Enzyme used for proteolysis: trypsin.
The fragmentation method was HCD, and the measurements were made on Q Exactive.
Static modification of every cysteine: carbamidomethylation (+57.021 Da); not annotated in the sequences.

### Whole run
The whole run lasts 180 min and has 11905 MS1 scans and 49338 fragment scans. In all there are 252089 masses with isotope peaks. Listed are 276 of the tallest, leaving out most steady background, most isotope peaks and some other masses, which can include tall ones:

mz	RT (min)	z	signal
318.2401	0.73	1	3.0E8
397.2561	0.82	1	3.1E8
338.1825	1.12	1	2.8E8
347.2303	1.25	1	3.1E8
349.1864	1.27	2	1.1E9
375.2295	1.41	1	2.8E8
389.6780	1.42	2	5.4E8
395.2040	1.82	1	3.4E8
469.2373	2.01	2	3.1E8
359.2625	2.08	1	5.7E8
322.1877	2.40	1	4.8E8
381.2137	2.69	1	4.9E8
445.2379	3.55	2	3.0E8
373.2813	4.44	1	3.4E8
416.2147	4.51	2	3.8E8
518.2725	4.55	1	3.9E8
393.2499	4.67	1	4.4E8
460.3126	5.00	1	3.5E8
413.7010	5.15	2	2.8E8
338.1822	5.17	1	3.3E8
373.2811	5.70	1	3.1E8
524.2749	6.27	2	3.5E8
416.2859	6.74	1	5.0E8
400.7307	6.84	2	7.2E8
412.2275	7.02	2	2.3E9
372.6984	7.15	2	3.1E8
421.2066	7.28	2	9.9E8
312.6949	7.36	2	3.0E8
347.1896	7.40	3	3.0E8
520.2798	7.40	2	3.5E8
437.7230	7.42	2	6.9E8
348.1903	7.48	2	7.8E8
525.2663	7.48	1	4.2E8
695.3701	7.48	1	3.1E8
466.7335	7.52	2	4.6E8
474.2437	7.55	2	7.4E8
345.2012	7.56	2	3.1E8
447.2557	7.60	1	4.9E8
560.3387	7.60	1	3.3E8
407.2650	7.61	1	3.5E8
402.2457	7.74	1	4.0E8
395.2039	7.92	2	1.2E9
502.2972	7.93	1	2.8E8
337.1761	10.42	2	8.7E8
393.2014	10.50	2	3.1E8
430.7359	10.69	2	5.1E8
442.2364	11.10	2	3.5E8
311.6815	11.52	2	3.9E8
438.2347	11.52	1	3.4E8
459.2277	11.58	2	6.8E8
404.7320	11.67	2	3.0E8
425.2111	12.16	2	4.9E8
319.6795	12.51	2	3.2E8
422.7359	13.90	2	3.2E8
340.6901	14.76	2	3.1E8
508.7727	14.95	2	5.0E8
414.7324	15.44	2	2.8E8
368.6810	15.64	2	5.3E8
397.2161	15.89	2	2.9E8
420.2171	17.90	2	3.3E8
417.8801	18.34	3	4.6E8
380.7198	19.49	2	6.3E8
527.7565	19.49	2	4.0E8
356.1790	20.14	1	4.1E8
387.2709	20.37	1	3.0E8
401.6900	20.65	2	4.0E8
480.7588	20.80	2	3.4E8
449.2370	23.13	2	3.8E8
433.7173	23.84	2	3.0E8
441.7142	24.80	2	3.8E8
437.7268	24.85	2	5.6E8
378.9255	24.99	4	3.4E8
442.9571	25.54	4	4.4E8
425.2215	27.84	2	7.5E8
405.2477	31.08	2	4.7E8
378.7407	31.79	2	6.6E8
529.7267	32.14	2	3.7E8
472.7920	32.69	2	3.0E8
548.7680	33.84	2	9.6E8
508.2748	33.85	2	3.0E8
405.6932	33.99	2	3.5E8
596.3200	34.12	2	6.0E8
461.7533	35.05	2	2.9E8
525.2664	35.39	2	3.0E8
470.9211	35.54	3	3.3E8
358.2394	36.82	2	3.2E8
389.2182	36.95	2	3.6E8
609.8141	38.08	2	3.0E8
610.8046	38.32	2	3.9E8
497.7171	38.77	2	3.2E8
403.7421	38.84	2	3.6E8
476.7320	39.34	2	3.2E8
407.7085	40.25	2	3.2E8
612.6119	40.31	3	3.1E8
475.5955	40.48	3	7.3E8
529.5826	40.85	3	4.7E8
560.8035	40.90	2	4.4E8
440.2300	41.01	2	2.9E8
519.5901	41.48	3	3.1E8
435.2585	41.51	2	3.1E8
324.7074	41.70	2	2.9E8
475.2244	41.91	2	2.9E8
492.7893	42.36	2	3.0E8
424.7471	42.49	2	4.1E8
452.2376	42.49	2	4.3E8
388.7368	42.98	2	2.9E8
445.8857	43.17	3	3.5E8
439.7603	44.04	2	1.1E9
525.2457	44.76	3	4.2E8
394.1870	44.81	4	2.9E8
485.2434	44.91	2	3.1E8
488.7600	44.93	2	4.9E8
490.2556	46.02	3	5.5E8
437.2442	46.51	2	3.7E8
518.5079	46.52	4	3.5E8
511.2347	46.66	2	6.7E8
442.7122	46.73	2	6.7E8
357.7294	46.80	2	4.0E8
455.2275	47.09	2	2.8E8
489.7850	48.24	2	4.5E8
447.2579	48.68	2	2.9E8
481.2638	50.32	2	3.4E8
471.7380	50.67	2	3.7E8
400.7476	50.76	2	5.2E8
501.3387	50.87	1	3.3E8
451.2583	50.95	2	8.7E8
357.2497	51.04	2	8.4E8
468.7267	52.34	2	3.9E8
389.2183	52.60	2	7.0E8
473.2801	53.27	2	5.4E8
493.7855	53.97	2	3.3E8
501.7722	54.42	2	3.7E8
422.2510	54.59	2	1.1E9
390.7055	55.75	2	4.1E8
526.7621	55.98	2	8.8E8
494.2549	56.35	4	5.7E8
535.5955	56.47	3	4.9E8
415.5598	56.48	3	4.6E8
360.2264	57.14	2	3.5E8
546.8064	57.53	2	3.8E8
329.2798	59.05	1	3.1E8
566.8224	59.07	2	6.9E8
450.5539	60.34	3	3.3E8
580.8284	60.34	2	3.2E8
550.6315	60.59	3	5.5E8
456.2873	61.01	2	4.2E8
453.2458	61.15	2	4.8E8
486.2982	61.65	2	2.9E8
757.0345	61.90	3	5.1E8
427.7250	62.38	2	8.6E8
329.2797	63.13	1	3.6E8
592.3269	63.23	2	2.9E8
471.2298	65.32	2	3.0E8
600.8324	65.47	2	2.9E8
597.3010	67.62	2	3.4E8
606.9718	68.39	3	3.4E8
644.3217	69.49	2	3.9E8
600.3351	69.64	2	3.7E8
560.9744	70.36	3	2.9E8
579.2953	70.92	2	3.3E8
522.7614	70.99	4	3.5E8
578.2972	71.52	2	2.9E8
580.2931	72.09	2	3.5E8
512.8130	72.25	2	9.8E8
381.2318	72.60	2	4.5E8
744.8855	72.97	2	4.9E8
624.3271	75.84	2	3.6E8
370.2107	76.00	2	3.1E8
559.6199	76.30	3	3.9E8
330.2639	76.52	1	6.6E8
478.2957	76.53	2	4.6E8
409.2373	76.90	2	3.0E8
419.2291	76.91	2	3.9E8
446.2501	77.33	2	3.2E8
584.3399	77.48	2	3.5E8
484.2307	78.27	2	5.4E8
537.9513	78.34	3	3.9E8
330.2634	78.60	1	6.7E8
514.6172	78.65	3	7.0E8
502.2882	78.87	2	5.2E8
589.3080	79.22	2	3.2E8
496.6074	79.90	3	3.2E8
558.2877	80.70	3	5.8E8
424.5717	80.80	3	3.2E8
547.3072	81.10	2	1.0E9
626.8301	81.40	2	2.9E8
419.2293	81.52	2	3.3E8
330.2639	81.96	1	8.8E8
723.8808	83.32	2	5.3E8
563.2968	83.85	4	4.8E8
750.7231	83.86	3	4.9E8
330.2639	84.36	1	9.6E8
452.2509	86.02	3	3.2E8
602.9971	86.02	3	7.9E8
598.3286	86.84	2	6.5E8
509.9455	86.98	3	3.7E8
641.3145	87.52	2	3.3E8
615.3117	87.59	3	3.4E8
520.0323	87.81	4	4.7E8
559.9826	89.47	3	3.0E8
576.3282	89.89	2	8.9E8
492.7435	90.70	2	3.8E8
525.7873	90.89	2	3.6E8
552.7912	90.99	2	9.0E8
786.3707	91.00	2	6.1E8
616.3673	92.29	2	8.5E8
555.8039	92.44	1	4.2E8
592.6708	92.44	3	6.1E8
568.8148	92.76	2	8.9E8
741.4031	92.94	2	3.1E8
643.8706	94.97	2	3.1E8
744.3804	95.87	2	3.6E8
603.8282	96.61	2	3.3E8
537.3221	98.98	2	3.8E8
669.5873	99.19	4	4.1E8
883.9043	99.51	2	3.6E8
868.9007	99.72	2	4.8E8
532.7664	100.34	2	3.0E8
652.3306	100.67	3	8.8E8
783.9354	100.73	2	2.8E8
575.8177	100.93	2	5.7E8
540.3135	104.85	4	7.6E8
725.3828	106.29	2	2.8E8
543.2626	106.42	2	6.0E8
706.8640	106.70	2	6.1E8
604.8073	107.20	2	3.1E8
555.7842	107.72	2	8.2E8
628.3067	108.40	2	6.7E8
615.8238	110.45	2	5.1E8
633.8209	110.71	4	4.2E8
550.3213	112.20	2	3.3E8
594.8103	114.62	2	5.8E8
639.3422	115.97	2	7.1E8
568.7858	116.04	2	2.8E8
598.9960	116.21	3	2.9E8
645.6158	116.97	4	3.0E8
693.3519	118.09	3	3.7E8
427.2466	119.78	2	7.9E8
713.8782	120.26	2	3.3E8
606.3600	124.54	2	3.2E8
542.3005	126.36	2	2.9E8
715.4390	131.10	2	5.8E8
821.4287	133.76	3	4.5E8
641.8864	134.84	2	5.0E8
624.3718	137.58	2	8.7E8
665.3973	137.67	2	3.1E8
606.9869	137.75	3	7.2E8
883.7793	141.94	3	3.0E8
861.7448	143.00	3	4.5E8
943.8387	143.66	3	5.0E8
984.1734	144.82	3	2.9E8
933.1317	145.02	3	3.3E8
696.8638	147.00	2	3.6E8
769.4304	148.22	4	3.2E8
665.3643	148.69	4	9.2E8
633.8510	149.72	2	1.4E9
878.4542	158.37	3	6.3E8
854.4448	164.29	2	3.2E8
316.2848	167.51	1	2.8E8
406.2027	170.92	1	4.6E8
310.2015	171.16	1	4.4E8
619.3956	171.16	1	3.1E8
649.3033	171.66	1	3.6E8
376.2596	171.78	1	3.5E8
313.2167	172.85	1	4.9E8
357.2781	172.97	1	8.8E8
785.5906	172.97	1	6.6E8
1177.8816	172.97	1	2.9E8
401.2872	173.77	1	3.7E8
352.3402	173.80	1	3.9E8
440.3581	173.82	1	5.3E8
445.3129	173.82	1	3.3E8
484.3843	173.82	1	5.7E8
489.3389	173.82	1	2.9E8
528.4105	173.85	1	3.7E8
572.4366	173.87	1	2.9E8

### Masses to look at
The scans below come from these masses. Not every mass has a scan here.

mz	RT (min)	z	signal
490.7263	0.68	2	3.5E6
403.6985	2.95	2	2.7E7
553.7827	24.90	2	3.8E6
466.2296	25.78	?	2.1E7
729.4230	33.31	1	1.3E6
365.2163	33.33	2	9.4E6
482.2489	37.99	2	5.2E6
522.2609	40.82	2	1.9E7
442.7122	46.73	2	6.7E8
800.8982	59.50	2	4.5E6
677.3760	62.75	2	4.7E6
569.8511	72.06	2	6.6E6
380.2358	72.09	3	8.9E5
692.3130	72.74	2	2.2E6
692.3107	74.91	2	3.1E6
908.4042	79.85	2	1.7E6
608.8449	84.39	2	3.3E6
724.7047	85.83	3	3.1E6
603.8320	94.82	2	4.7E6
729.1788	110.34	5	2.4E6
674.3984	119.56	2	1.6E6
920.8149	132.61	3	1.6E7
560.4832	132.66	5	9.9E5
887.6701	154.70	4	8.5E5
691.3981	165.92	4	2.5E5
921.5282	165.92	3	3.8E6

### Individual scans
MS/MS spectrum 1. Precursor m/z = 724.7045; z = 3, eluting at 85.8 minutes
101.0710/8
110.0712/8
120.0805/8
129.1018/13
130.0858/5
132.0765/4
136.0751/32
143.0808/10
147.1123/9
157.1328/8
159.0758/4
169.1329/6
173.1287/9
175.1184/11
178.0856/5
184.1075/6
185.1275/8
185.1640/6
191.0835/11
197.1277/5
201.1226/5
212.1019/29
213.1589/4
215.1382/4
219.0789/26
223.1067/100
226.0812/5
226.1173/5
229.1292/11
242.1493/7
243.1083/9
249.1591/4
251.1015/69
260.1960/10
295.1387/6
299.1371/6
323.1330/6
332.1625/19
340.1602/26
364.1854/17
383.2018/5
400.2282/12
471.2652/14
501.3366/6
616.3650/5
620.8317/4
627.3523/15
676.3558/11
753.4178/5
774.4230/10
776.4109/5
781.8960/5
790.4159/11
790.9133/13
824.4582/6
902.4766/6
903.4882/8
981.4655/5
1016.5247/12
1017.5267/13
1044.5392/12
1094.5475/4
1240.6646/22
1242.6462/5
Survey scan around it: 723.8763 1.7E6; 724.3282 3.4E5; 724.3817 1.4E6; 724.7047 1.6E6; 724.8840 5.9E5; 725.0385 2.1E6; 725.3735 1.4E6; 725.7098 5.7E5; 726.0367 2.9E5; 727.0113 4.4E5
Best hit: SYIAGTPNQPVGYAHDLQLK (very high)
Assignments: y1 = 147.1123, y2 = 260.1960, y4 = 501.3366, y5 = 616.3650, y6 = 753.4178, y7 = 824.4582, y9 = 1044.5392, y11 = 1240.6646, y11 2+ = 620.8317, y14 2+ = 790.4159, b2 = 251.1015, b3 = 364.1854, y1-H2O = 129.1018, y1-NH3 = 130.0858, y12-NH3 2+ = 676.3558, y14-NH3 2+ = 781.8960, a2 = 223.1067, int. IA-CO = 157.1328, int. GT = 159.0758, int. PV-CO = 169.1329, int. PN-CO = 184.1075, int. IA = 185.1275, int. PV = 197.1277, int. PN = 212.1019, int. QP = 226.1173, int. LQ = 242.1493, int. NQ = 243.1083, int. PNQ = 340.1602, imm Q = 101.0710, imm H = 110.0712, imm Y = 136.0751, y14 2+ isotope = 790.9133

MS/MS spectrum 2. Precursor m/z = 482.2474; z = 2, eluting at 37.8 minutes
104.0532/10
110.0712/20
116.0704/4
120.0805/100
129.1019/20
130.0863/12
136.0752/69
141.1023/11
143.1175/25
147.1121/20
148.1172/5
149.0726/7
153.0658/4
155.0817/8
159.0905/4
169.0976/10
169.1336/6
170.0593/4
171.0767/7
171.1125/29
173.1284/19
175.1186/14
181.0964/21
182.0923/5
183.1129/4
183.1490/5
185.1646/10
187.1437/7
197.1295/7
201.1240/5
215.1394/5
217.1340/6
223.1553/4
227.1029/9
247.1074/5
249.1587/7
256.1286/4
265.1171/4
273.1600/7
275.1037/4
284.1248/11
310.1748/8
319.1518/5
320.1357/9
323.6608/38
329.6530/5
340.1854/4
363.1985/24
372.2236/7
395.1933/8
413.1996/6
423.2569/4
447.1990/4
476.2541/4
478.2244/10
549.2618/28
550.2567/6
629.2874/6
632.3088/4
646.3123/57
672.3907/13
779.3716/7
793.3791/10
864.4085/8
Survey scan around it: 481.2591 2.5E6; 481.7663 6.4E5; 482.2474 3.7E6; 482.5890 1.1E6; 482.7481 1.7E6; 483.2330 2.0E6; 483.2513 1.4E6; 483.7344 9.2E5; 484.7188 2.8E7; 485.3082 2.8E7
Best hit: VAFPADSTR (very high)
Assignments: y1 = 175.1186, y3 = 363.1985, y4 = 478.2244, y5 = 549.2618, y6 = 646.3123, y6 2+ = 323.6608, y7 = 793.3791, b2 = 171.1125, y6-NH3 = 629.2874, a2 = 143.1175, int. PA-CO = 141.1023, int. PA = 169.0976, int. PAD = 284.1248, imm F = 120.0805

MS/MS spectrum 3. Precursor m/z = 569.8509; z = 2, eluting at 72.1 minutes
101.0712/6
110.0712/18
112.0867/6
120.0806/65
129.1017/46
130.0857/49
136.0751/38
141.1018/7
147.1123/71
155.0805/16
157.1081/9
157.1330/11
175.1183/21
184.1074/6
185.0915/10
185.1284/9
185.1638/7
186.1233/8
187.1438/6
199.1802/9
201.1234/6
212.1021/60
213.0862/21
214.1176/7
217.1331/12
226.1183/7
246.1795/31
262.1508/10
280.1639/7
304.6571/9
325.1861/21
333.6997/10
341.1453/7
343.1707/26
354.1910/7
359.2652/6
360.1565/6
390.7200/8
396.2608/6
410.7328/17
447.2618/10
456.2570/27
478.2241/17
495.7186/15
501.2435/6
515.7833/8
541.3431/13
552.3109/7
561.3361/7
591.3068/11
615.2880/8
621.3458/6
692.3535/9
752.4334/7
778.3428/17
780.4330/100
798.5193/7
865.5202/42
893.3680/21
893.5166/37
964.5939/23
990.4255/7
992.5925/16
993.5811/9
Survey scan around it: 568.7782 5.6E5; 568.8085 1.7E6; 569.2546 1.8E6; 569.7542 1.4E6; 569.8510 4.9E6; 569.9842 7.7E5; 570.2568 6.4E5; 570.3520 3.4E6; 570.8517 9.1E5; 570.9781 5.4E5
Best hit: RADLIPNLVK (very high)
Assignments: y1 = 147.1123, y2 = 246.1795, y3 = 359.2652, b3 = 343.1707, b4 = 456.2570, b6 2+ = 333.6997, b7 = 780.4330, b7 2+ = 390.7200, b8 = 893.5166, b8 2+ = 447.2618, b9 = 992.5925, y1-H2O = 129.1017, y1-NH3 = 130.0857, b5-NH3 = 552.3109, b6-NH3 2+ = 325.1861, a7 = 752.4334, a8 = 865.5202, a9 = 964.5939, prec-NH3 2+ = 561.3361, imm R-NH3 = 112.0867
Probably co-isolated: FPDYNYYR [z=2] - y1 = 175.1183, b3 = 360.1565, y3 = 501.2435, y4 = 615.2880, y7 = 990.4255

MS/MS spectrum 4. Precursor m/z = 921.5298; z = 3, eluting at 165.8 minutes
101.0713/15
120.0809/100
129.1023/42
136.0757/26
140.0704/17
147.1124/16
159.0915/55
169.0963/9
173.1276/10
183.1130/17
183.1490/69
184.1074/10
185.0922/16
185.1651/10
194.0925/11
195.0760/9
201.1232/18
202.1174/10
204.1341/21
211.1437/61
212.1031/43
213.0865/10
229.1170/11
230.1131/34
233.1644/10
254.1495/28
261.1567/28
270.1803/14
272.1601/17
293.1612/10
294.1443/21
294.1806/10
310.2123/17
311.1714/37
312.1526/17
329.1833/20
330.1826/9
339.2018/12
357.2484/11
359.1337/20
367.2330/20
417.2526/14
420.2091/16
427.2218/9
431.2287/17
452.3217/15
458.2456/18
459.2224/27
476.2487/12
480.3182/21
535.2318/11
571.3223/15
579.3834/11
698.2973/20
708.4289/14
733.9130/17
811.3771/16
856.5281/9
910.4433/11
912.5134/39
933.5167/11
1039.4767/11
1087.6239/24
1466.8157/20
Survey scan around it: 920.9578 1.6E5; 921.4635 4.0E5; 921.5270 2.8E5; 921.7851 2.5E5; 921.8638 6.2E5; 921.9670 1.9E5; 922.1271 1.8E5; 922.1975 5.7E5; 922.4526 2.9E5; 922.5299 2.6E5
Best hit: QTVFLPLVGLVEPSELKPGDIIGVNK (high)
Assignments: y1 = 147.1124, y2 = 261.1567, y9 = 912.5134, y14 = 1466.8157, y14 2+ = 733.9130, y21 2+ = 1087.6239, b2 = 230.1131, b3 = 329.1833, b4 = 476.2487, y1-H2O = 129.1023, b2-H2O = 212.1031, b2-NH3 = 213.0865, b3-H2O = 311.1714, b3-NH3 = 312.1526, b4-NH3 = 459.2224, b5-H2O = 571.3223, a1 = 101.0713, a2 = 202.1174, int. LVG = 270.1803, int. PLV = 310.2123, int. PLVG = 367.2330, int. PLVGL = 480.3182, int. PLVGLV = 579.3834, imm F = 120.0809

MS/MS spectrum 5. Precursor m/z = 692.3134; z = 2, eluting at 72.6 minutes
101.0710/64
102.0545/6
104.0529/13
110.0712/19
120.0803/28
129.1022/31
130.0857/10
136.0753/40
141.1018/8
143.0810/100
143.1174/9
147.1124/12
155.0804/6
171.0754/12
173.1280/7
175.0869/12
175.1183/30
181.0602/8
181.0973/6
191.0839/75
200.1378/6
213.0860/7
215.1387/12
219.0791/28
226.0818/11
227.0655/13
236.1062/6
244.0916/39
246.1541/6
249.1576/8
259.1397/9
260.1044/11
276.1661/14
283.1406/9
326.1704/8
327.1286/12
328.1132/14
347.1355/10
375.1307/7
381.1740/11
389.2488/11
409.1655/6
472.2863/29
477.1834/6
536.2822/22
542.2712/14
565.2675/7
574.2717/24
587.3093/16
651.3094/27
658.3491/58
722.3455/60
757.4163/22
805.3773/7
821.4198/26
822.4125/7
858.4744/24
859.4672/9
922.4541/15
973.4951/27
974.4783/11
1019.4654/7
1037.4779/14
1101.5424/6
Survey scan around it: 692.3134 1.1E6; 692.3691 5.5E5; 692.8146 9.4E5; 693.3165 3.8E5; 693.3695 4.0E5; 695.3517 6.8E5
Best hit: SMQDTVADM(ox)LTR (very high)
Assignments: y1 = 175.1183, y2 = 276.1661, y3 = 389.2488, y4 = 536.2822, y5 = 651.3094, y6 = 722.3455, y7 = 821.4198, y8 = 922.4541, y9 = 1037.4779, b2 = 219.0791, b3 = 347.1355, y2-NH3 = 259.1397, y4-CH4SO = 472.2863, y5-CH4SO = 587.3093, y6-CH4SO = 658.3491, y7-CH4SO = 757.4163, y9-CH4SO = 973.4951, y9-H2O = 1019.4654, y10-CH4SO = 1101.5424, y10-H2O 2+ = 574.2717, a2 = 191.0839, int. MQD = 375.1307, imm Q = 101.0710, imm M = 104.0529

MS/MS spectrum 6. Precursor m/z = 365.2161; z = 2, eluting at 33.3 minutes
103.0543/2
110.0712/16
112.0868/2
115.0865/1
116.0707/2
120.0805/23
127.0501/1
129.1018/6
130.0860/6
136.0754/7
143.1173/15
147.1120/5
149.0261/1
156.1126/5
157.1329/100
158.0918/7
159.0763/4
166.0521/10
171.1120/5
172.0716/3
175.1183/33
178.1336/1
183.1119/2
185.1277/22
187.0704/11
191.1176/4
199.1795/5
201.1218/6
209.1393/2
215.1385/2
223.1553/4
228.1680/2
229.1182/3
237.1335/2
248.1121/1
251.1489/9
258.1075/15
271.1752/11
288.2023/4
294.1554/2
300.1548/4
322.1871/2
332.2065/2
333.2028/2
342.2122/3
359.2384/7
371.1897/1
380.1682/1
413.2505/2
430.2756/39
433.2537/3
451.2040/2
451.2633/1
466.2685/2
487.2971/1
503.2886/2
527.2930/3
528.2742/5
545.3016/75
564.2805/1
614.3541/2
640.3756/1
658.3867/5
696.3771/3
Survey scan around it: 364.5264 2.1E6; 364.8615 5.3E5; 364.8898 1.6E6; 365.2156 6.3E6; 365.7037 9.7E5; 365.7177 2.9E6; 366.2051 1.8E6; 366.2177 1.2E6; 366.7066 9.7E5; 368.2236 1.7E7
Best hit: ALDAALR (very high)
Assignments: y1 = 175.1183, y2 = 288.2023, y3 = 359.2384, y4 = 430.2756, y5 = 545.3016, y6 = 658.3867, b2 = 185.1277, b3 = 300.1548, b4 = 371.1897, y1-NH3 = 158.0918, y2-NH3 = 271.1752, y3-NH3 = 342.2122, y4-NH3 = 413.2505, y5-H2O = 527.2930, y5-NH3 = 528.2742, y6-H2O = 640.3756, a2 = 157.1329, int. DA-CO = 159.0763, int. DA = 187.0704, int. LD-CO = 201.1218, int. LD = 229.1182, int. DAA = 258.1075, imm R-NH3 = 112.0868

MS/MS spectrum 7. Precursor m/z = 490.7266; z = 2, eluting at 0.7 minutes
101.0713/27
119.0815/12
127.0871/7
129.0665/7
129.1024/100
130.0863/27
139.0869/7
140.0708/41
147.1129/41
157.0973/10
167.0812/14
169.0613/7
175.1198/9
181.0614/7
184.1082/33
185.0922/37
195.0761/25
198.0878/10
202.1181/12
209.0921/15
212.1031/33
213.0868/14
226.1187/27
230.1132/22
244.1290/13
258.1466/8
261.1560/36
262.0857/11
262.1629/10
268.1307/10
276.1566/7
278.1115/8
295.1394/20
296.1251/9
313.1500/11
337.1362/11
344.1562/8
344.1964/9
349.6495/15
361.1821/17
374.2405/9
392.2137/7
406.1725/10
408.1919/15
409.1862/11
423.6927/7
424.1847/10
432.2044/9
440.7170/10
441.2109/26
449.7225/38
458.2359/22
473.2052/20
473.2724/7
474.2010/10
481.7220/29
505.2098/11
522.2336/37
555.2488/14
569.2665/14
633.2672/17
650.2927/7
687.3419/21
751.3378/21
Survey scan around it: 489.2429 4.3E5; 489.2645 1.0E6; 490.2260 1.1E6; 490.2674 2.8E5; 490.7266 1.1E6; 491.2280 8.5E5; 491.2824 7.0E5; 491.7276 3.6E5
Best hit: QTTQNM(ox)NK (very high)
Assignments: y1 = 147.1129, y2 = 261.1560, y3 = 408.1919, y4 = 522.2336, y5 = 650.2927, y6 = 751.3378, b2 = 230.1132, y1-H2O = 129.1024, y1-NH3 = 130.0863, y2-NH3 = 244.1290, y4-CH4SO = 458.2359, y4-NH3 = 505.2098, y5-NH3 = 633.2672, y6-CH4SO = 687.3419, b2-H2O = 212.1031, b2-NH3 = 213.0868, b3-H2O = 313.1500, b4-H2O = 441.2109, b5-H2O = 555.2488, a1 = 101.0713, a2 = 202.1181, prec-H2O 2+ = 481.7220, int. TQN = 344.1562

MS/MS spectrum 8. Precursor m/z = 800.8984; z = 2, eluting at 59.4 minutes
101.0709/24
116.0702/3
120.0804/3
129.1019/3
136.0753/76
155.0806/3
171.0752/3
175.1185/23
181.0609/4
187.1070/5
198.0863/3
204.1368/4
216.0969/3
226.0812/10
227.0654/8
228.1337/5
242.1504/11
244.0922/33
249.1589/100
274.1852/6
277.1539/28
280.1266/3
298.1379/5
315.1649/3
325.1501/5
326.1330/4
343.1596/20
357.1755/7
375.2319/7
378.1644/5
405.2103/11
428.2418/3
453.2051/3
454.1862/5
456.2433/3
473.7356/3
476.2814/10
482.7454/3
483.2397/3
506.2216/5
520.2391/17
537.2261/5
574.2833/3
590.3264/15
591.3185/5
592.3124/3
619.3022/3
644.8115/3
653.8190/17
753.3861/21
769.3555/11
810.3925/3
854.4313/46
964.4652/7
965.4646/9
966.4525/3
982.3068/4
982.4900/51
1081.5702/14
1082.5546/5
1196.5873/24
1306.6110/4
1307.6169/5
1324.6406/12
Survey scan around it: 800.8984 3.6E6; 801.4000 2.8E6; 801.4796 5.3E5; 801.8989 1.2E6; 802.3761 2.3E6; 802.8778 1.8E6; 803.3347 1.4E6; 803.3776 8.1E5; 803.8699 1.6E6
Best hit: YIQDVQTYNTTVR (very high)
Assignments: y1 = 175.1185, y2 = 274.1852, y3 = 375.2319, y4 = 476.2814, y5 = 590.3264, y6 = 753.3861, y7 = 854.4313, y8 = 982.4900, y9 = 1081.5702, y10 = 1196.5873, y11 = 1324.6406, b2 = 277.1539, b3 = 405.2103, b4 = 520.2391, b5 = 619.3022, y8-NH3 = 965.4646, y8-H2O 2+ = 482.7454, y8-NH3 2+ = 483.2397, y11-NH3 = 1307.6169, y11-H2O 2+ = 653.8190, a2 = 249.1589, int. NT-H2O = 198.0863, int. NT = 216.0969, int. VQ = 228.1337, int. IQ = 242.1504, int. QD = 244.0922, int. QDV = 343.1596, int. IQD = 357.1755, int. IQDV = 456.2433, imm Q = 101.0709, imm Y = 136.0753

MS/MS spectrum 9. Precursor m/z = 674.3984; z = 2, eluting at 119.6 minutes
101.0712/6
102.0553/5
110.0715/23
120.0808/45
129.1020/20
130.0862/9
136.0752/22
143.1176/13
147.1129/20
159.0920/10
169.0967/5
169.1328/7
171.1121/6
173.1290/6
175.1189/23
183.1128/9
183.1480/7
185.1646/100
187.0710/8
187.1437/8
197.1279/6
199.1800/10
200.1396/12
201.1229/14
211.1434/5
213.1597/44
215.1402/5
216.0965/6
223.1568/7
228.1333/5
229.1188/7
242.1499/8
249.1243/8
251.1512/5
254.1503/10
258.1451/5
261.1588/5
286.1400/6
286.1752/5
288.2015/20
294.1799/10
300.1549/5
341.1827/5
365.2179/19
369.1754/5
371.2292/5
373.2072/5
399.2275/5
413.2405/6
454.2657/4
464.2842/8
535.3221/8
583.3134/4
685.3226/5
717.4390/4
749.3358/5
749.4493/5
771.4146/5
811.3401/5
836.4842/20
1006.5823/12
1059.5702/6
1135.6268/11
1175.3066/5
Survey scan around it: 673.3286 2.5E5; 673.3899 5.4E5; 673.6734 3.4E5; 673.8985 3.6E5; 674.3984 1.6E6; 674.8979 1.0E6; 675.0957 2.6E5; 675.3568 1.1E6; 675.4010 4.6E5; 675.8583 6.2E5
Best hit: LVEGISTLAVAFK (very high)
Assignments: y1 = 147.1129, y2 = 294.1799, y3 = 365.2179, y4 = 464.2842, y5 = 535.3221, y7 = 749.4493, y8 = 836.4842, y10 = 1006.5823, y11 = 1135.6268, b2 = 213.1597, b4 = 399.2275, y1-H2O = 129.1020, y1-NH3 = 130.0862, a2 = 185.1646, a4 = 371.2292, int. GI-CO = 143.1176, int. GI = 171.1121, int. IS-CO = 173.1290, int. IS-H2O = 183.1128, int. EG = 187.0710, int. TL-CO = 187.1437, int. TL-H2O = 197.1279, int. IS = 201.1229, int. TL = 215.1402, int. VE = 229.1188, int. AVA = 242.1499, int. GIS = 258.1451, int. VEG = 286.1400, int. TLA = 286.1752, int. EGI = 300.1549, int. STLA = 373.2072, imm E = 102.0553, imm F = 120.0808

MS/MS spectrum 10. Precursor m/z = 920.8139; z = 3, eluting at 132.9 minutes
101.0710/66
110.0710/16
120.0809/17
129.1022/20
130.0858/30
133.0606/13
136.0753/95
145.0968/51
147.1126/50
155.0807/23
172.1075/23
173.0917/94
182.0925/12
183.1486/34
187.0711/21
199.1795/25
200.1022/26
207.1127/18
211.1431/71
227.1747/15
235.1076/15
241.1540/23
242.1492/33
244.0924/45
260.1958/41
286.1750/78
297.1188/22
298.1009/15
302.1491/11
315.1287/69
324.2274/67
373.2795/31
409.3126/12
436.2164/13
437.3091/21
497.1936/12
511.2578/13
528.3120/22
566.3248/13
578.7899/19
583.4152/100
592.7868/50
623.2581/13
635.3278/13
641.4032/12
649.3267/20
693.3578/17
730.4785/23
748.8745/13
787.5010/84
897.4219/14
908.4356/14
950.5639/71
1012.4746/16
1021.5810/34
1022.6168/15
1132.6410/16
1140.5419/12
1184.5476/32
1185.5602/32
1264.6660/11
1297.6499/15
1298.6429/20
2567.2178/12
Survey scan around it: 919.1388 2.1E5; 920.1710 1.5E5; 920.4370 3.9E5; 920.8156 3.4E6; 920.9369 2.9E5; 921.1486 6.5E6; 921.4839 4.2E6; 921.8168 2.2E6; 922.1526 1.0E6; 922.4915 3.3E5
Best hit: TAILNQHENYLQADQAYGFPLLIK (very high)
Assignments: y1 = 147.1126, y2 = 260.1958, y3 = 373.2795, y5 = 583.4152, y6 = 730.4785, y7 = 787.5010, y8 = 950.5639, b2 = 173.0917, b3 = 286.1750, b9 2+ = 511.2578, b10 2+ = 592.7868, b11 = 1297.6499, b11 2+ = 649.3267, b13 2+ = 748.8745, y1-H2O = 129.1022, y1-NH3 = 130.0858, y10-NH3 = 1132.6410, b2-H2O = 155.0807, b16-NH3 2+ = 897.4219, a2 = 145.0968, int. QA-CO = 172.1075, int. PL-CO = 183.1486, int. AD = 187.0711, int. IL-CO = 199.1795, int. QA = 200.1022, int. AY-CO = 207.1127, int. PL = 211.1431, int. IL = 227.1747, int. AY = 235.1076, int. LQ = 242.1492, int. EN = 244.0924, int. GFP = 302.1491, int. QAD = 315.1287, int. PLL = 324.2274, int. PLLI = 437.3091, imm Q = 101.0710, imm H = 110.0710, imm F = 120.0809, imm Y = 136.0753, b11 isotope = 1298.6429

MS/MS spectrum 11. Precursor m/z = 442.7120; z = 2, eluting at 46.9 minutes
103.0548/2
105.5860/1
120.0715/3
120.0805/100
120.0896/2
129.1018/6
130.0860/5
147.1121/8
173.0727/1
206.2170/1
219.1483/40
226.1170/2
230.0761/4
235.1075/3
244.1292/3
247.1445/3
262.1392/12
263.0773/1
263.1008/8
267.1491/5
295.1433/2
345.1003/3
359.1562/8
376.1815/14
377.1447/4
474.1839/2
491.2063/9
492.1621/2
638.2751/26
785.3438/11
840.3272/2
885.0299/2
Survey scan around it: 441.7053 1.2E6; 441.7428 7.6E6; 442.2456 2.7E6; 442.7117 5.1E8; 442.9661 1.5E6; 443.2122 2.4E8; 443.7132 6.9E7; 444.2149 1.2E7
Best hit: VFFDNDK (very high)
Assignments: y1 = 147.1121, y2 = 262.1392, y3 = 376.1815, y4 = 491.2063, y5 = 638.2751, y6 = 785.3438, b2 = 247.1445, y1-H2O = 129.1018, y1-NH3 = 130.0860, y2-H2O = 244.1292, y3-NH3 = 359.1562, y4-NH3 = 474.1839, a2 = 219.1483, int. DN = 230.0761, int. FD-CO = 235.1075, int. FD = 263.1008, int. FF-CO = 267.1491, int. FF = 295.1433, int. DND = 345.1003, int. FDN = 377.1447, imm F = 120.0805

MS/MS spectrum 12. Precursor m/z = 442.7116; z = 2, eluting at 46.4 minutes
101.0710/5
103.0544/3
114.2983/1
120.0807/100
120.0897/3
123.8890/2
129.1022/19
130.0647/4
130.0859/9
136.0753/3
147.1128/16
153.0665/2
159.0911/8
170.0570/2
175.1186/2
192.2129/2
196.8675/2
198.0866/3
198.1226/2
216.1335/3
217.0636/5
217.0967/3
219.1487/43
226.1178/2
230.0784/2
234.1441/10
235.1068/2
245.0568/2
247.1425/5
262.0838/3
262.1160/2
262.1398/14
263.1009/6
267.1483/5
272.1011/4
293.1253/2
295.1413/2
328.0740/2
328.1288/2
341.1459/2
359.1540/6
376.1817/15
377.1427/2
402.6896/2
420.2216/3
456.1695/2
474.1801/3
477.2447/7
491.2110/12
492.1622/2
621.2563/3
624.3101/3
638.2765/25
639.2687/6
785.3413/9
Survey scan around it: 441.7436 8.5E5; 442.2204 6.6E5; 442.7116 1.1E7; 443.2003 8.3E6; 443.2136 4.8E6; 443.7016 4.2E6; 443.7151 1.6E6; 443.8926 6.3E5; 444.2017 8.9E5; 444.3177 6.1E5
The same precursor as scan 11. The peaks in common include scan 11's b2, y1, y2, y3, y4, y5 and y6.
Best hit: VFFDNDK (very high)
Assignments: y1 = 147.1128, y2 = 262.1398, y3 = 376.1817, y4 = 491.2110, y5 = 638.2765, y6 = 785.3413, b2 = 247.1425, y1-H2O = 129.1022, y1-NH3 = 130.0859, y3-NH3 = 359.1540, y4-NH3 = 474.1801, y5-NH3 = 621.2563, a2 = 219.1487, int. DN = 230.0784, int. FD-CO = 235.1068, int. FD = 263.1009, int. FF-CO = 267.1483, int. FF = 295.1413, int. FDN = 377.1427, imm F = 120.0807

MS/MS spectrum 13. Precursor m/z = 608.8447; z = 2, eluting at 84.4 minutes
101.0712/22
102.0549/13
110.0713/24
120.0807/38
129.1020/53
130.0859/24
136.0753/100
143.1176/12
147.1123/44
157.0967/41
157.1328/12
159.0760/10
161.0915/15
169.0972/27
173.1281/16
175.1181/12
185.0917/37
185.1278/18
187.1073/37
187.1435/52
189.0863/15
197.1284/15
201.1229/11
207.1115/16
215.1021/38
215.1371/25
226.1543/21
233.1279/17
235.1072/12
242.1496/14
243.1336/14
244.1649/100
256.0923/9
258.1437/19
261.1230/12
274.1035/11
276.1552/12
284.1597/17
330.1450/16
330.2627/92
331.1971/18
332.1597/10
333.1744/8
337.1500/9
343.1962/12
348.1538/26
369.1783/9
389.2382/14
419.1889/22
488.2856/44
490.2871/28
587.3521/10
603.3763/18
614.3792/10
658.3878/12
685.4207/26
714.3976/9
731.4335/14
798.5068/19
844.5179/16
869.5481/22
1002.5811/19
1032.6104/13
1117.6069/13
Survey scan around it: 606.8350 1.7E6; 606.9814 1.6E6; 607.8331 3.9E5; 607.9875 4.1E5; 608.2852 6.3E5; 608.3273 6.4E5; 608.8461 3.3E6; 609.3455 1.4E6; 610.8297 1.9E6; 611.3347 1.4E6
Best hit: SPYAIALVASPK (high)
Assignments: y1 = 147.1123, y2 = 244.1649, y3 = 331.1971, y6 = 614.3792, y7 = 685.4207, y8 = 798.5068, y9 = 869.5481, y10 = 1032.6104, b2 = 185.0917, b3 = 348.1538, b4 = 419.1889, y1-H2O = 129.1020, y1-NH3 = 130.0859, y2-H2O = 226.1543, b3-H2O = 330.1450, a2 = 157.0967, int. VAS = 258.1437, int. PYA = 332.1597, imm Y = 136.0753

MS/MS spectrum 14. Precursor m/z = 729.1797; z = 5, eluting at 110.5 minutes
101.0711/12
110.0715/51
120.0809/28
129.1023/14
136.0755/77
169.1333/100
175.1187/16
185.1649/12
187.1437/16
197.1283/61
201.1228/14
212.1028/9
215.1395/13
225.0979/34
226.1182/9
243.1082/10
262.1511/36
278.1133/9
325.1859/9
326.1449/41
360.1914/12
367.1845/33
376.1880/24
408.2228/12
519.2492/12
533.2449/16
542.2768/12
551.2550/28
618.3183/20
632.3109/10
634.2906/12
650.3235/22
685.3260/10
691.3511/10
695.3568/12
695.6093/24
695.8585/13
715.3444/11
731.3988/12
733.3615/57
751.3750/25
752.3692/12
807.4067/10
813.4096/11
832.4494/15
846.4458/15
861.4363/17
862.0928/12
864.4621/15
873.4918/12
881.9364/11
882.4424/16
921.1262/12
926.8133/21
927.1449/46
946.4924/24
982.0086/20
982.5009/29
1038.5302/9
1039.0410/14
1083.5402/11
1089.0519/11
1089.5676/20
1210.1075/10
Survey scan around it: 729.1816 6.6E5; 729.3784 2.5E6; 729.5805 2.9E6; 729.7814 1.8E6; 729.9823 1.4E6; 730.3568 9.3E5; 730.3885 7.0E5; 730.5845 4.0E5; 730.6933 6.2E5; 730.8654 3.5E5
Best hit: SHTPGAVTLPVYNQTISLHQIETAHNTLVQESR (very high)
Assignments: y1 = 175.1187, y2 = 262.1511, y4 = 519.2492, y5 = 618.3183, y6 = 731.3988, y7 = 832.4494, y8 = 946.4924, y9 = 1083.5402, y9 2+ = 542.2768, y14 2+ = 813.4096, y15 2+ = 881.9364, y17 2+ = 982.0086, y18 2+ = 1038.5302, y19 2+ = 1089.0519, y21 2+ = 1210.1075, y22 3+ = 861.4363, y24 3+ = 926.8133, b2 = 225.0979, b3 = 326.1449, b4 2+ = 212.1028, b6 = 551.2550, b7 = 650.3235, b8 = 751.3750, b8 2+ = 376.1880, b9 = 864.4621, b14 2+ = 733.3615, y7-NH3 2+ = 408.2228, b6-H2O = 533.2449, b7-H2O = 632.3109, b8-H2O 2+ = 367.1845, b9-H2O = 846.4458, int. PV-CO = 169.1333, int. TL-CO = 187.1437, int. PV = 197.1283, int. VT = 201.1228, int. TL = 215.1395, int. PGA = 226.1182, int. NQ = 243.1082, int. YN = 278.1133, int. PGAV = 325.1859, int. PVY = 360.1914, imm Q = 101.0711, imm H = 110.0715, imm Y = 136.0755, y15 2+ isotope = 882.4424, y24 3+ isotope = 927.1449, y18 2+ isotope = 1039.0410

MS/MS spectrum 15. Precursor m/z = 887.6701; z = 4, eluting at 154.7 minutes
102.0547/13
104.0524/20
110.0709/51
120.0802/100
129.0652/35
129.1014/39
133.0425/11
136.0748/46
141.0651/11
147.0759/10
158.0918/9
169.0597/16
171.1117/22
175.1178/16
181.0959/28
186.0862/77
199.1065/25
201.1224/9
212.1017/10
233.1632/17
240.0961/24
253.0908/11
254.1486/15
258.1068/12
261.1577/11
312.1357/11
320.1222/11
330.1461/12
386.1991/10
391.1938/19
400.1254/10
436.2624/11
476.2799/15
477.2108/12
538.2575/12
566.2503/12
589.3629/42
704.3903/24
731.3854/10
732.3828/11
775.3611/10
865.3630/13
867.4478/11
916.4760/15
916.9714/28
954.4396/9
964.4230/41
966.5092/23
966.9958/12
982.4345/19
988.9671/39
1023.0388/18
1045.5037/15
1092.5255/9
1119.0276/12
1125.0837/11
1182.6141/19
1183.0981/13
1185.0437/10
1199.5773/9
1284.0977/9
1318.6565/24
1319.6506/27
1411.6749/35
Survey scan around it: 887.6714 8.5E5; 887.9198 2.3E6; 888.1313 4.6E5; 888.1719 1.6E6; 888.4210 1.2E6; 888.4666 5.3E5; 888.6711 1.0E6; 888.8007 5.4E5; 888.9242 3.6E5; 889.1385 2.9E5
Best hit: EQCTGLHGVPTMFIAELDHPDFANYDLSTLR (high)
Assignments: y1 = 175.1178, y4 = 476.2799, y5 = 589.3629, y6 = 704.3903, y7 = 867.4478, y12 = 1411.6749, y17 2+ = 988.9671, y18 2+ = 1045.5037, b2 = 258.1068, b9 = 982.4345, y1-NH3 = 158.0918, b2-H2O = 240.0961, b3-H2O = 400.1254, b8-H2O = 865.3630, b9-H2O = 964.4230, a1 = 102.0547, a9 = 954.4396, int. GL = 171.1117, int. PT-H2O = 181.0959, int. AN = 186.0862, int. PT = 199.1065, int. LS = 201.1224, int. FI-CO = 233.1632, int. DH = 253.0908, int. GVP = 254.1486, int. FI = 261.1577, int. PTM-H2O = 312.1357, int. PTM = 330.1461, int. PTMF = 477.2108, imm M = 104.0524, imm H = 110.0709, imm F = 120.0802, imm C(cam) = 133.0425, imm Y = 136.0748

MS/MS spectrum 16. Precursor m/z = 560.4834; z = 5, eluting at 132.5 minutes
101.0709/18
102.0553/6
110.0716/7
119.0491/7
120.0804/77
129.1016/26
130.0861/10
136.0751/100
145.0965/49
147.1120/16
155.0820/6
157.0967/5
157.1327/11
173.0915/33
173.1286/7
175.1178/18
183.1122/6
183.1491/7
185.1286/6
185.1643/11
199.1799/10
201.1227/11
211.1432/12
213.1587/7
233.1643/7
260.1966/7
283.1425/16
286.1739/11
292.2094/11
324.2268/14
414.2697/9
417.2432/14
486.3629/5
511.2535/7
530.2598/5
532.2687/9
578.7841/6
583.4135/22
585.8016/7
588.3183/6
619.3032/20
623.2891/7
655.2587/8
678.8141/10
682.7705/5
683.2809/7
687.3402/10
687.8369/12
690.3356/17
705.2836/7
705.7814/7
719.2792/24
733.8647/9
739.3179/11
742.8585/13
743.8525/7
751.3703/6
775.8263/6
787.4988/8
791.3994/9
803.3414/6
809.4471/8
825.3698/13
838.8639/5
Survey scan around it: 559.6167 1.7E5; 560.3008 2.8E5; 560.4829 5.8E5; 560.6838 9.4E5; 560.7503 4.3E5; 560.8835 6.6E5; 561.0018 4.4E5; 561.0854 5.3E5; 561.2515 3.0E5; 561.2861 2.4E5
Best hit: TAILNQHENYLQADQAYGFPLLIK with a potassium ion in place of a proton (+37.956 Da) (unlocalised) (low)
Assignments: y1 = 147.1120, y2 = 260.1966, y4 = 486.3629, y5 = 583.4135, y5 2+ = 292.2094, y7 = 787.4988, y12 2+ = 687.3402, y13 2+ = 751.3703, b2 = 173.0915, b3 = 286.1739, b9 2+ = 511.2535, b14 2+ = 825.3698, y1-H2O = 129.1016, y1-NH3 = 130.0861, y13-NH3 2+ = 742.8585, b2-H2O = 155.0820, a2 = 145.0965, int. AI-CO = 157.1327, int. PL-CO = 183.1491, int. AI = 185.1286, int. PL = 211.1432, int. PLL = 324.2268, imm Q = 101.0709, imm E = 102.0553, imm H = 110.0716, imm F = 120.0804, imm Y = 136.0751, y12 2+ isotope = 687.8369

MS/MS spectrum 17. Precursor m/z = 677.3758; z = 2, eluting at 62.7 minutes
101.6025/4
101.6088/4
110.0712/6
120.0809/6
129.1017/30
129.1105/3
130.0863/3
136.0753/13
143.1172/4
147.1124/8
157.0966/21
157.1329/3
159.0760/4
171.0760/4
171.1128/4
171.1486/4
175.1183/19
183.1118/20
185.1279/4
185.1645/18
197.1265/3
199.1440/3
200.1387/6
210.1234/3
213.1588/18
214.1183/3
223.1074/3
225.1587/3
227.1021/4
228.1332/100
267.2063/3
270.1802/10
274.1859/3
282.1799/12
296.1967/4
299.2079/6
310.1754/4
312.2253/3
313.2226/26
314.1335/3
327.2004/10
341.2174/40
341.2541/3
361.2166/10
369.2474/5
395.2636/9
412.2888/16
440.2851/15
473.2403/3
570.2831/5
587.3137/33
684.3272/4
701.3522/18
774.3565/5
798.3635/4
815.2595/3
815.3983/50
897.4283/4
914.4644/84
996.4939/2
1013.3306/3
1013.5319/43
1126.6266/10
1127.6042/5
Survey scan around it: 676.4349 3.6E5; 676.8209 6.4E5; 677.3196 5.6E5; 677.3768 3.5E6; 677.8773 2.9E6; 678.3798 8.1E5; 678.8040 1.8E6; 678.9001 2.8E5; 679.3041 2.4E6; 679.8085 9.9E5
Best hit: AGVLVVNNPESVR (very high)
Assignments: y1 = 175.1183, y2 = 274.1859, y3 = 361.2166, y5 = 587.3137, y6 = 701.3522, y7 = 815.3983, y8 = 914.4644, y9 = 1013.5319, y10 = 1126.6266, b3 = 228.1332, b4 = 341.2174, b5 = 440.2851, y5-NH3 = 570.2831, y6-NH3 = 684.3272, y7-NH3 = 798.3635, b3-H2O = 210.1234, a3 = 200.1387, a4 = 313.2226, a5 = 412.2888, int. GV-CO = 129.1017, int. GV = 157.0966, int. VV-CO = 171.1486, int. VL-CO = 185.1645, int. VV = 199.1440, int. VL = 213.1588, int. VN = 214.1183, int. PE = 227.1021, int. GVL = 270.1802, int. VLV = 312.2253, int. PES = 314.1335, int. GVLV = 369.2474

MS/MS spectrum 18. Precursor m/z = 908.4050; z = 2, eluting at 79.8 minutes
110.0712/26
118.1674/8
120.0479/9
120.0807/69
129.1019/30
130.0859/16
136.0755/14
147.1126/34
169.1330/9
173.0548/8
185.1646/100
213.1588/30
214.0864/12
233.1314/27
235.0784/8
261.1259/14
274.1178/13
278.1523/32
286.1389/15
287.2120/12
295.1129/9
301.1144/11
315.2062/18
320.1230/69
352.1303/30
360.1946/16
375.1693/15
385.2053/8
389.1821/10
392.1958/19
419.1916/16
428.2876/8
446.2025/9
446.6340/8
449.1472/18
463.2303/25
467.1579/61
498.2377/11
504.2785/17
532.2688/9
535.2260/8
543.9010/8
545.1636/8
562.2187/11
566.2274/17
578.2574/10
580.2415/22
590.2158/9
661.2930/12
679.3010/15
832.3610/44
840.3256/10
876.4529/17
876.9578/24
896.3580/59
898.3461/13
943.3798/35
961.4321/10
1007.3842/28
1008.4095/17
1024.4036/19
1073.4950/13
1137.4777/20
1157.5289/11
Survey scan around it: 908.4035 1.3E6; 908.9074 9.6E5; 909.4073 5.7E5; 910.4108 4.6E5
Best hit: VIDGFM(ox)IQGGGM(ox)DANMK (very high)
Assignments: y1 = 147.1126, y2 = 278.1523, y3 = 392.1958, y4 = 463.2303, y5 = 578.2574, y9 = 896.3580, y10 = 1024.4036, b2 = 213.1588, b4 = 385.2053, b5 = 532.2688, b6 = 679.3010, y1-H2O = 129.1019, y1-NH3 = 130.0859, y2-NH3 = 261.1259, y3-NH3 = 375.1693, y4-NH3 = 446.2025, y9-CH4SO = 832.3610, y10-NH3 = 1007.3842, b6-H2O = 661.2930, b11-H2O = 1073.4950, a2 = 185.1646, a5 = 504.2785, int. DG = 173.0548, int. IDG = 286.1389, int. DAN = 301.1144, int. DGF = 320.1230, int. GFM(ox) = 352.1303, int. M(ox)IQ = 389.1821, int. DGFM(ox) = 467.1579, imm F = 120.0807

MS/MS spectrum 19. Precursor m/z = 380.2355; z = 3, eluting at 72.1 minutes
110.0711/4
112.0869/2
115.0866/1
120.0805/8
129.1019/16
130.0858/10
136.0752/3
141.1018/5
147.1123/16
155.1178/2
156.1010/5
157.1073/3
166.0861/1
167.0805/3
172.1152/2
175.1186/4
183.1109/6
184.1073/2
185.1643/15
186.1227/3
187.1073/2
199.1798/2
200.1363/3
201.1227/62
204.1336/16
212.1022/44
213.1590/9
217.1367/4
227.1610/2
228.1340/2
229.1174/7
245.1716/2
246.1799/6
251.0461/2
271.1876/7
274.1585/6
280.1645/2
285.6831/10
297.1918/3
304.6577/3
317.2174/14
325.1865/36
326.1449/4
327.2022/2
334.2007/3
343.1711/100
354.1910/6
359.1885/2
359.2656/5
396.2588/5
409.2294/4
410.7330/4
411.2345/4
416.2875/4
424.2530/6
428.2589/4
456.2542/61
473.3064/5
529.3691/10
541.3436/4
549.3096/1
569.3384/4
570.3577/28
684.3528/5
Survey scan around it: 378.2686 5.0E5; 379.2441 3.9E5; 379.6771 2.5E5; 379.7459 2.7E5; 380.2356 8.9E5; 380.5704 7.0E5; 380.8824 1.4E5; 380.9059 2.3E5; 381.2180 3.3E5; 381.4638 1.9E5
The same neutral mass as scan 3, at another charge and at about the same time. The peaks in common include that scan's b3, b4, y1, y2 and y3.
Best hit: RADLIPNLVK (very high)
Assignments: y1 = 147.1123, y2 = 246.1799, y3 = 359.2656, y4 = 473.3064, y5 = 570.3577, y5 2+ = 285.6831, b3 = 343.1711, b4 = 456.2542, b5 = 569.3384, y1-H2O = 129.1019, y1-NH3 = 130.0858, b3-NH3 = 326.1449, b6-NH3 2+ = 325.1865, a4 = 428.2589, a5 = 541.3436, int. PN-CO = 184.1073, int. LV-CO = 185.1643, int. DL-CO = 201.1227, int. PN = 212.1022, int. LV = 213.1590, int. NL = 228.1340, int. DL = 229.1174, int. NLV = 327.2022, int. PNLV = 424.2530, imm R-NH3 = 112.0869

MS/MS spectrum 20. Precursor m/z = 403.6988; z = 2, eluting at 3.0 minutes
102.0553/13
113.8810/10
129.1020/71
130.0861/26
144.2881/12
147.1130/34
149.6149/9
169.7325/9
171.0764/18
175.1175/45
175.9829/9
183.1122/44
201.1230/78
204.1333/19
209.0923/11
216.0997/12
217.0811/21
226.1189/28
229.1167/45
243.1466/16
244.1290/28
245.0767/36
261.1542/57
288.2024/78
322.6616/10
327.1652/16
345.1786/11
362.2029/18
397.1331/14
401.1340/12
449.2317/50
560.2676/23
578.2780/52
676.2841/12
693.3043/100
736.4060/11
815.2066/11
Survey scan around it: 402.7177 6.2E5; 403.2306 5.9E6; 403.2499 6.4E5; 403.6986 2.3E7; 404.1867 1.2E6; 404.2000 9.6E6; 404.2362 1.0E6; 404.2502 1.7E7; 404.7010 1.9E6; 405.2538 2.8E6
Best hit: IDESTNK (very high)
Assignments: y1 = 147.1130, y2 = 261.1542, y3 = 362.2029, y4 = 449.2317, y5 = 578.2780, y6 = 693.3043, b2 = 229.1167, y1-H2O = 129.1020, y1-NH3 = 130.0861, y2-H2O = 243.1466, y2-NH3 = 244.1290, y3-NH3 = 345.1786, y5-H2O = 560.2676, y6-NH3 = 676.2841, a2 = 201.1230, int. TN = 216.0997, int. ES = 217.0811, int. DE = 245.0767, imm E = 102.0553

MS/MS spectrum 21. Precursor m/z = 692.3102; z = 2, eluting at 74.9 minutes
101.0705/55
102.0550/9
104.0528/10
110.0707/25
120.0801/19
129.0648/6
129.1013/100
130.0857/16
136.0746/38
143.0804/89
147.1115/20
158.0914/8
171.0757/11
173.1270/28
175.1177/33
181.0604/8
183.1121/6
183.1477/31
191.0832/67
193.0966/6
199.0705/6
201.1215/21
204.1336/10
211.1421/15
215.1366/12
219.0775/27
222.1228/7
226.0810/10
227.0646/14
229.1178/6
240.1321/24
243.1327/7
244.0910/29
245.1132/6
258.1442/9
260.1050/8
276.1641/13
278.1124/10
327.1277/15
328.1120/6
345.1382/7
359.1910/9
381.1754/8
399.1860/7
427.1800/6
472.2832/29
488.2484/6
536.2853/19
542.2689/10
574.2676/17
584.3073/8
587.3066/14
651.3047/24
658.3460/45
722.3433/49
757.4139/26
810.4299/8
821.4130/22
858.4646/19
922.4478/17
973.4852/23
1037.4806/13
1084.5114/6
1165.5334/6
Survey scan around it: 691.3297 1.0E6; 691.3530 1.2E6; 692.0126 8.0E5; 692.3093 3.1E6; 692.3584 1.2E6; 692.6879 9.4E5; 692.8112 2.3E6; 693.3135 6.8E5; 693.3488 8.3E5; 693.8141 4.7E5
The same precursor as scan 5, but 2 min later. Recurring here: that scan's y1, y2, y4, y5, y6, y7, y8 and y9.
Best hit: SMQDTVADM(ox)LTR (very high)
Assignments: y1 = 175.1177, y2 = 276.1641, y4 = 536.2853, y5 = 651.3047, y6 = 722.3433, y7 = 821.4130, y8 = 922.4478, y9 = 1037.4806, y10 = 1165.5334, b2 = 219.0775, y1-NH3 = 158.0914, y4-CH4SO = 472.2832, y5-CH4SO = 587.3066, y6-CH4SO = 658.3460, y7-CH4SO = 757.4139, y8-CH4SO = 858.4646, y9-CH4SO = 973.4852, y10-H2O 2+ = 574.2676, a2 = 191.0832, int. QDT-H2O = 327.1277, int. QDT = 345.1382, imm Q = 101.0705, imm M = 104.0528

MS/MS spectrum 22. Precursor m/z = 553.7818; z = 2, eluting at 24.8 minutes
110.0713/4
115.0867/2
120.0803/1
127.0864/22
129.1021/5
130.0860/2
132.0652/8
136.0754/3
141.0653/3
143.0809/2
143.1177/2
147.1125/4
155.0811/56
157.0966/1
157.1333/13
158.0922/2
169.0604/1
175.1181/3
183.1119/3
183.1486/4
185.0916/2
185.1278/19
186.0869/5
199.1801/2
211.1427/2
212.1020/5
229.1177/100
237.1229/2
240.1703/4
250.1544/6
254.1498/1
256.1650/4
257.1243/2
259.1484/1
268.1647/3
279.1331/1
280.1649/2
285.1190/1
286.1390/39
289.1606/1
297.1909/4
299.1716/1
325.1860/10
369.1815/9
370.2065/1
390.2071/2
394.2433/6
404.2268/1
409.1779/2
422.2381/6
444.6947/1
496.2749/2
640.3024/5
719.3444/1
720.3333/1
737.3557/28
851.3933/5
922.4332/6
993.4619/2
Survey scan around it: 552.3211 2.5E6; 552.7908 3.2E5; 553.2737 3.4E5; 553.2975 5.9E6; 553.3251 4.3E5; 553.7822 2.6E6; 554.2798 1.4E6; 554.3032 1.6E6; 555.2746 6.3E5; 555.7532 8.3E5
Best hit: LAANPSYTNR (very high)
Assignments: y1 = 175.1181, y2 = 289.1606, y3 = 390.2071, y5 = 640.3024, y6 = 737.3557, y6 2+ = 369.1815, y7 = 851.3933, y8 = 922.4332, y9 = 993.4619, b2 = 185.1278, b3 = 256.1650, b4 = 370.2065, y1-NH3 = 158.0922, y6-H2O = 719.3444, y6-NH3 = 720.3333, a2 = 157.1333, int. AAN = 257.1243, imm Y = 136.0754

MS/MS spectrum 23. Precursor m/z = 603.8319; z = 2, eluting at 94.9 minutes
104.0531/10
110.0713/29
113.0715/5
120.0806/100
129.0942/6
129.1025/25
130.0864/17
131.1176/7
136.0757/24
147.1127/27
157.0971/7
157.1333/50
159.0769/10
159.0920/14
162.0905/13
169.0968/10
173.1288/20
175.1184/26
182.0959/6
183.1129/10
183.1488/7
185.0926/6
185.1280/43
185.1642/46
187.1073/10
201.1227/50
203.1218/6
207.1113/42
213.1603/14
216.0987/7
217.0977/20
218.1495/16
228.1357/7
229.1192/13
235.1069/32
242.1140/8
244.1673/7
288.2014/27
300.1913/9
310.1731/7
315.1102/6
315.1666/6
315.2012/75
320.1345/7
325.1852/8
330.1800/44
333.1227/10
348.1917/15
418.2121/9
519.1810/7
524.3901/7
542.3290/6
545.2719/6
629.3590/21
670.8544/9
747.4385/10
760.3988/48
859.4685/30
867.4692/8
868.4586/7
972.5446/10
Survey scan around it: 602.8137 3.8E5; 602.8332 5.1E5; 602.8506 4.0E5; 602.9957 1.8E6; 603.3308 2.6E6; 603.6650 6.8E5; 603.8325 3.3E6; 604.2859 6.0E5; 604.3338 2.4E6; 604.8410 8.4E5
Best hit: FSLVMSNLPAK (very high)
Assignments: y1 = 147.1127, y2 = 218.1495, y3 = 315.2012, y5 = 542.3290, y6 = 629.3590, y7 = 760.3988, y8 = 859.4685, y9 = 972.5446, b2 = 235.1069, b3 = 348.1917, y1-H2O = 129.1025, y1-NH3 = 130.0864, y2-NH3 = 201.1227, b2-H2O = 217.0977, b3-H2O = 330.1800, a2 = 207.1113, int. PA = 169.0968, int. LV-CO = 185.1642, int. LV = 213.1603, int. NL = 228.1357, int. SLV = 300.1913, int. MSN-H2O = 315.1102, int. SNL = 315.1666, int. NLP = 325.1852, int. MSN = 333.1227, imm M = 104.0531, imm F = 120.0806

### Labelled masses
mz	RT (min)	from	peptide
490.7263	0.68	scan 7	QTTQNM(ox)NK
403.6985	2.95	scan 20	IDESTNK
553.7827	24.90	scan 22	LAANPSYTNR
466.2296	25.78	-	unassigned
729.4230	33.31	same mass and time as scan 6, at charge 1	ALDAALR
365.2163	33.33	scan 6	ALDAALR
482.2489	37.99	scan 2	VAFPADSTR
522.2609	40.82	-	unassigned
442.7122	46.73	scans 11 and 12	VFFDNDK
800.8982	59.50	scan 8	YIQDVQTYNTTVR
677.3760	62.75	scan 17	AGVLVVNNPESVR
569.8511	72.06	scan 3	RADLIPNLVK
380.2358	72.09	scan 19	RADLIPNLVK
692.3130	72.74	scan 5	SMQDTVADM(ox)LTR
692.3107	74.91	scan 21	SMQDTVADM(ox)LTR
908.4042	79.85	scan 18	VIDGFM(ox)IQGGGM(ox)DANMK
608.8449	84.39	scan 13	SPYAIALVASPK
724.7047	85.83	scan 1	SYIAGTPNQPVGYAHDLQLK
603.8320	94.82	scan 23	FSLVMSNLPAK
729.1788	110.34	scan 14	SHTPGAVTLPVYNQTISLHQIETAHNTLVQESR
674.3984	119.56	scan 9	LVEGISTLAVAFK
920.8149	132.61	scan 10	TAILNQHENYLQADQAYGFPLLIK
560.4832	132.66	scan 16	TAILNQHENYLQADQAYGFPLLIK plus a potassium ion in place of a proton (+37.956 Da), site not determined (only a guess)
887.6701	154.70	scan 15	EQCTGLHGVPTMFIAELDHPDFANYDLSTLR
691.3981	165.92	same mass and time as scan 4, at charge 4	QTVFLPLVGLVEPSELKPGDIIGVNK
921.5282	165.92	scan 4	QTVFLPLVGLVEPSELKPGDIIGVNK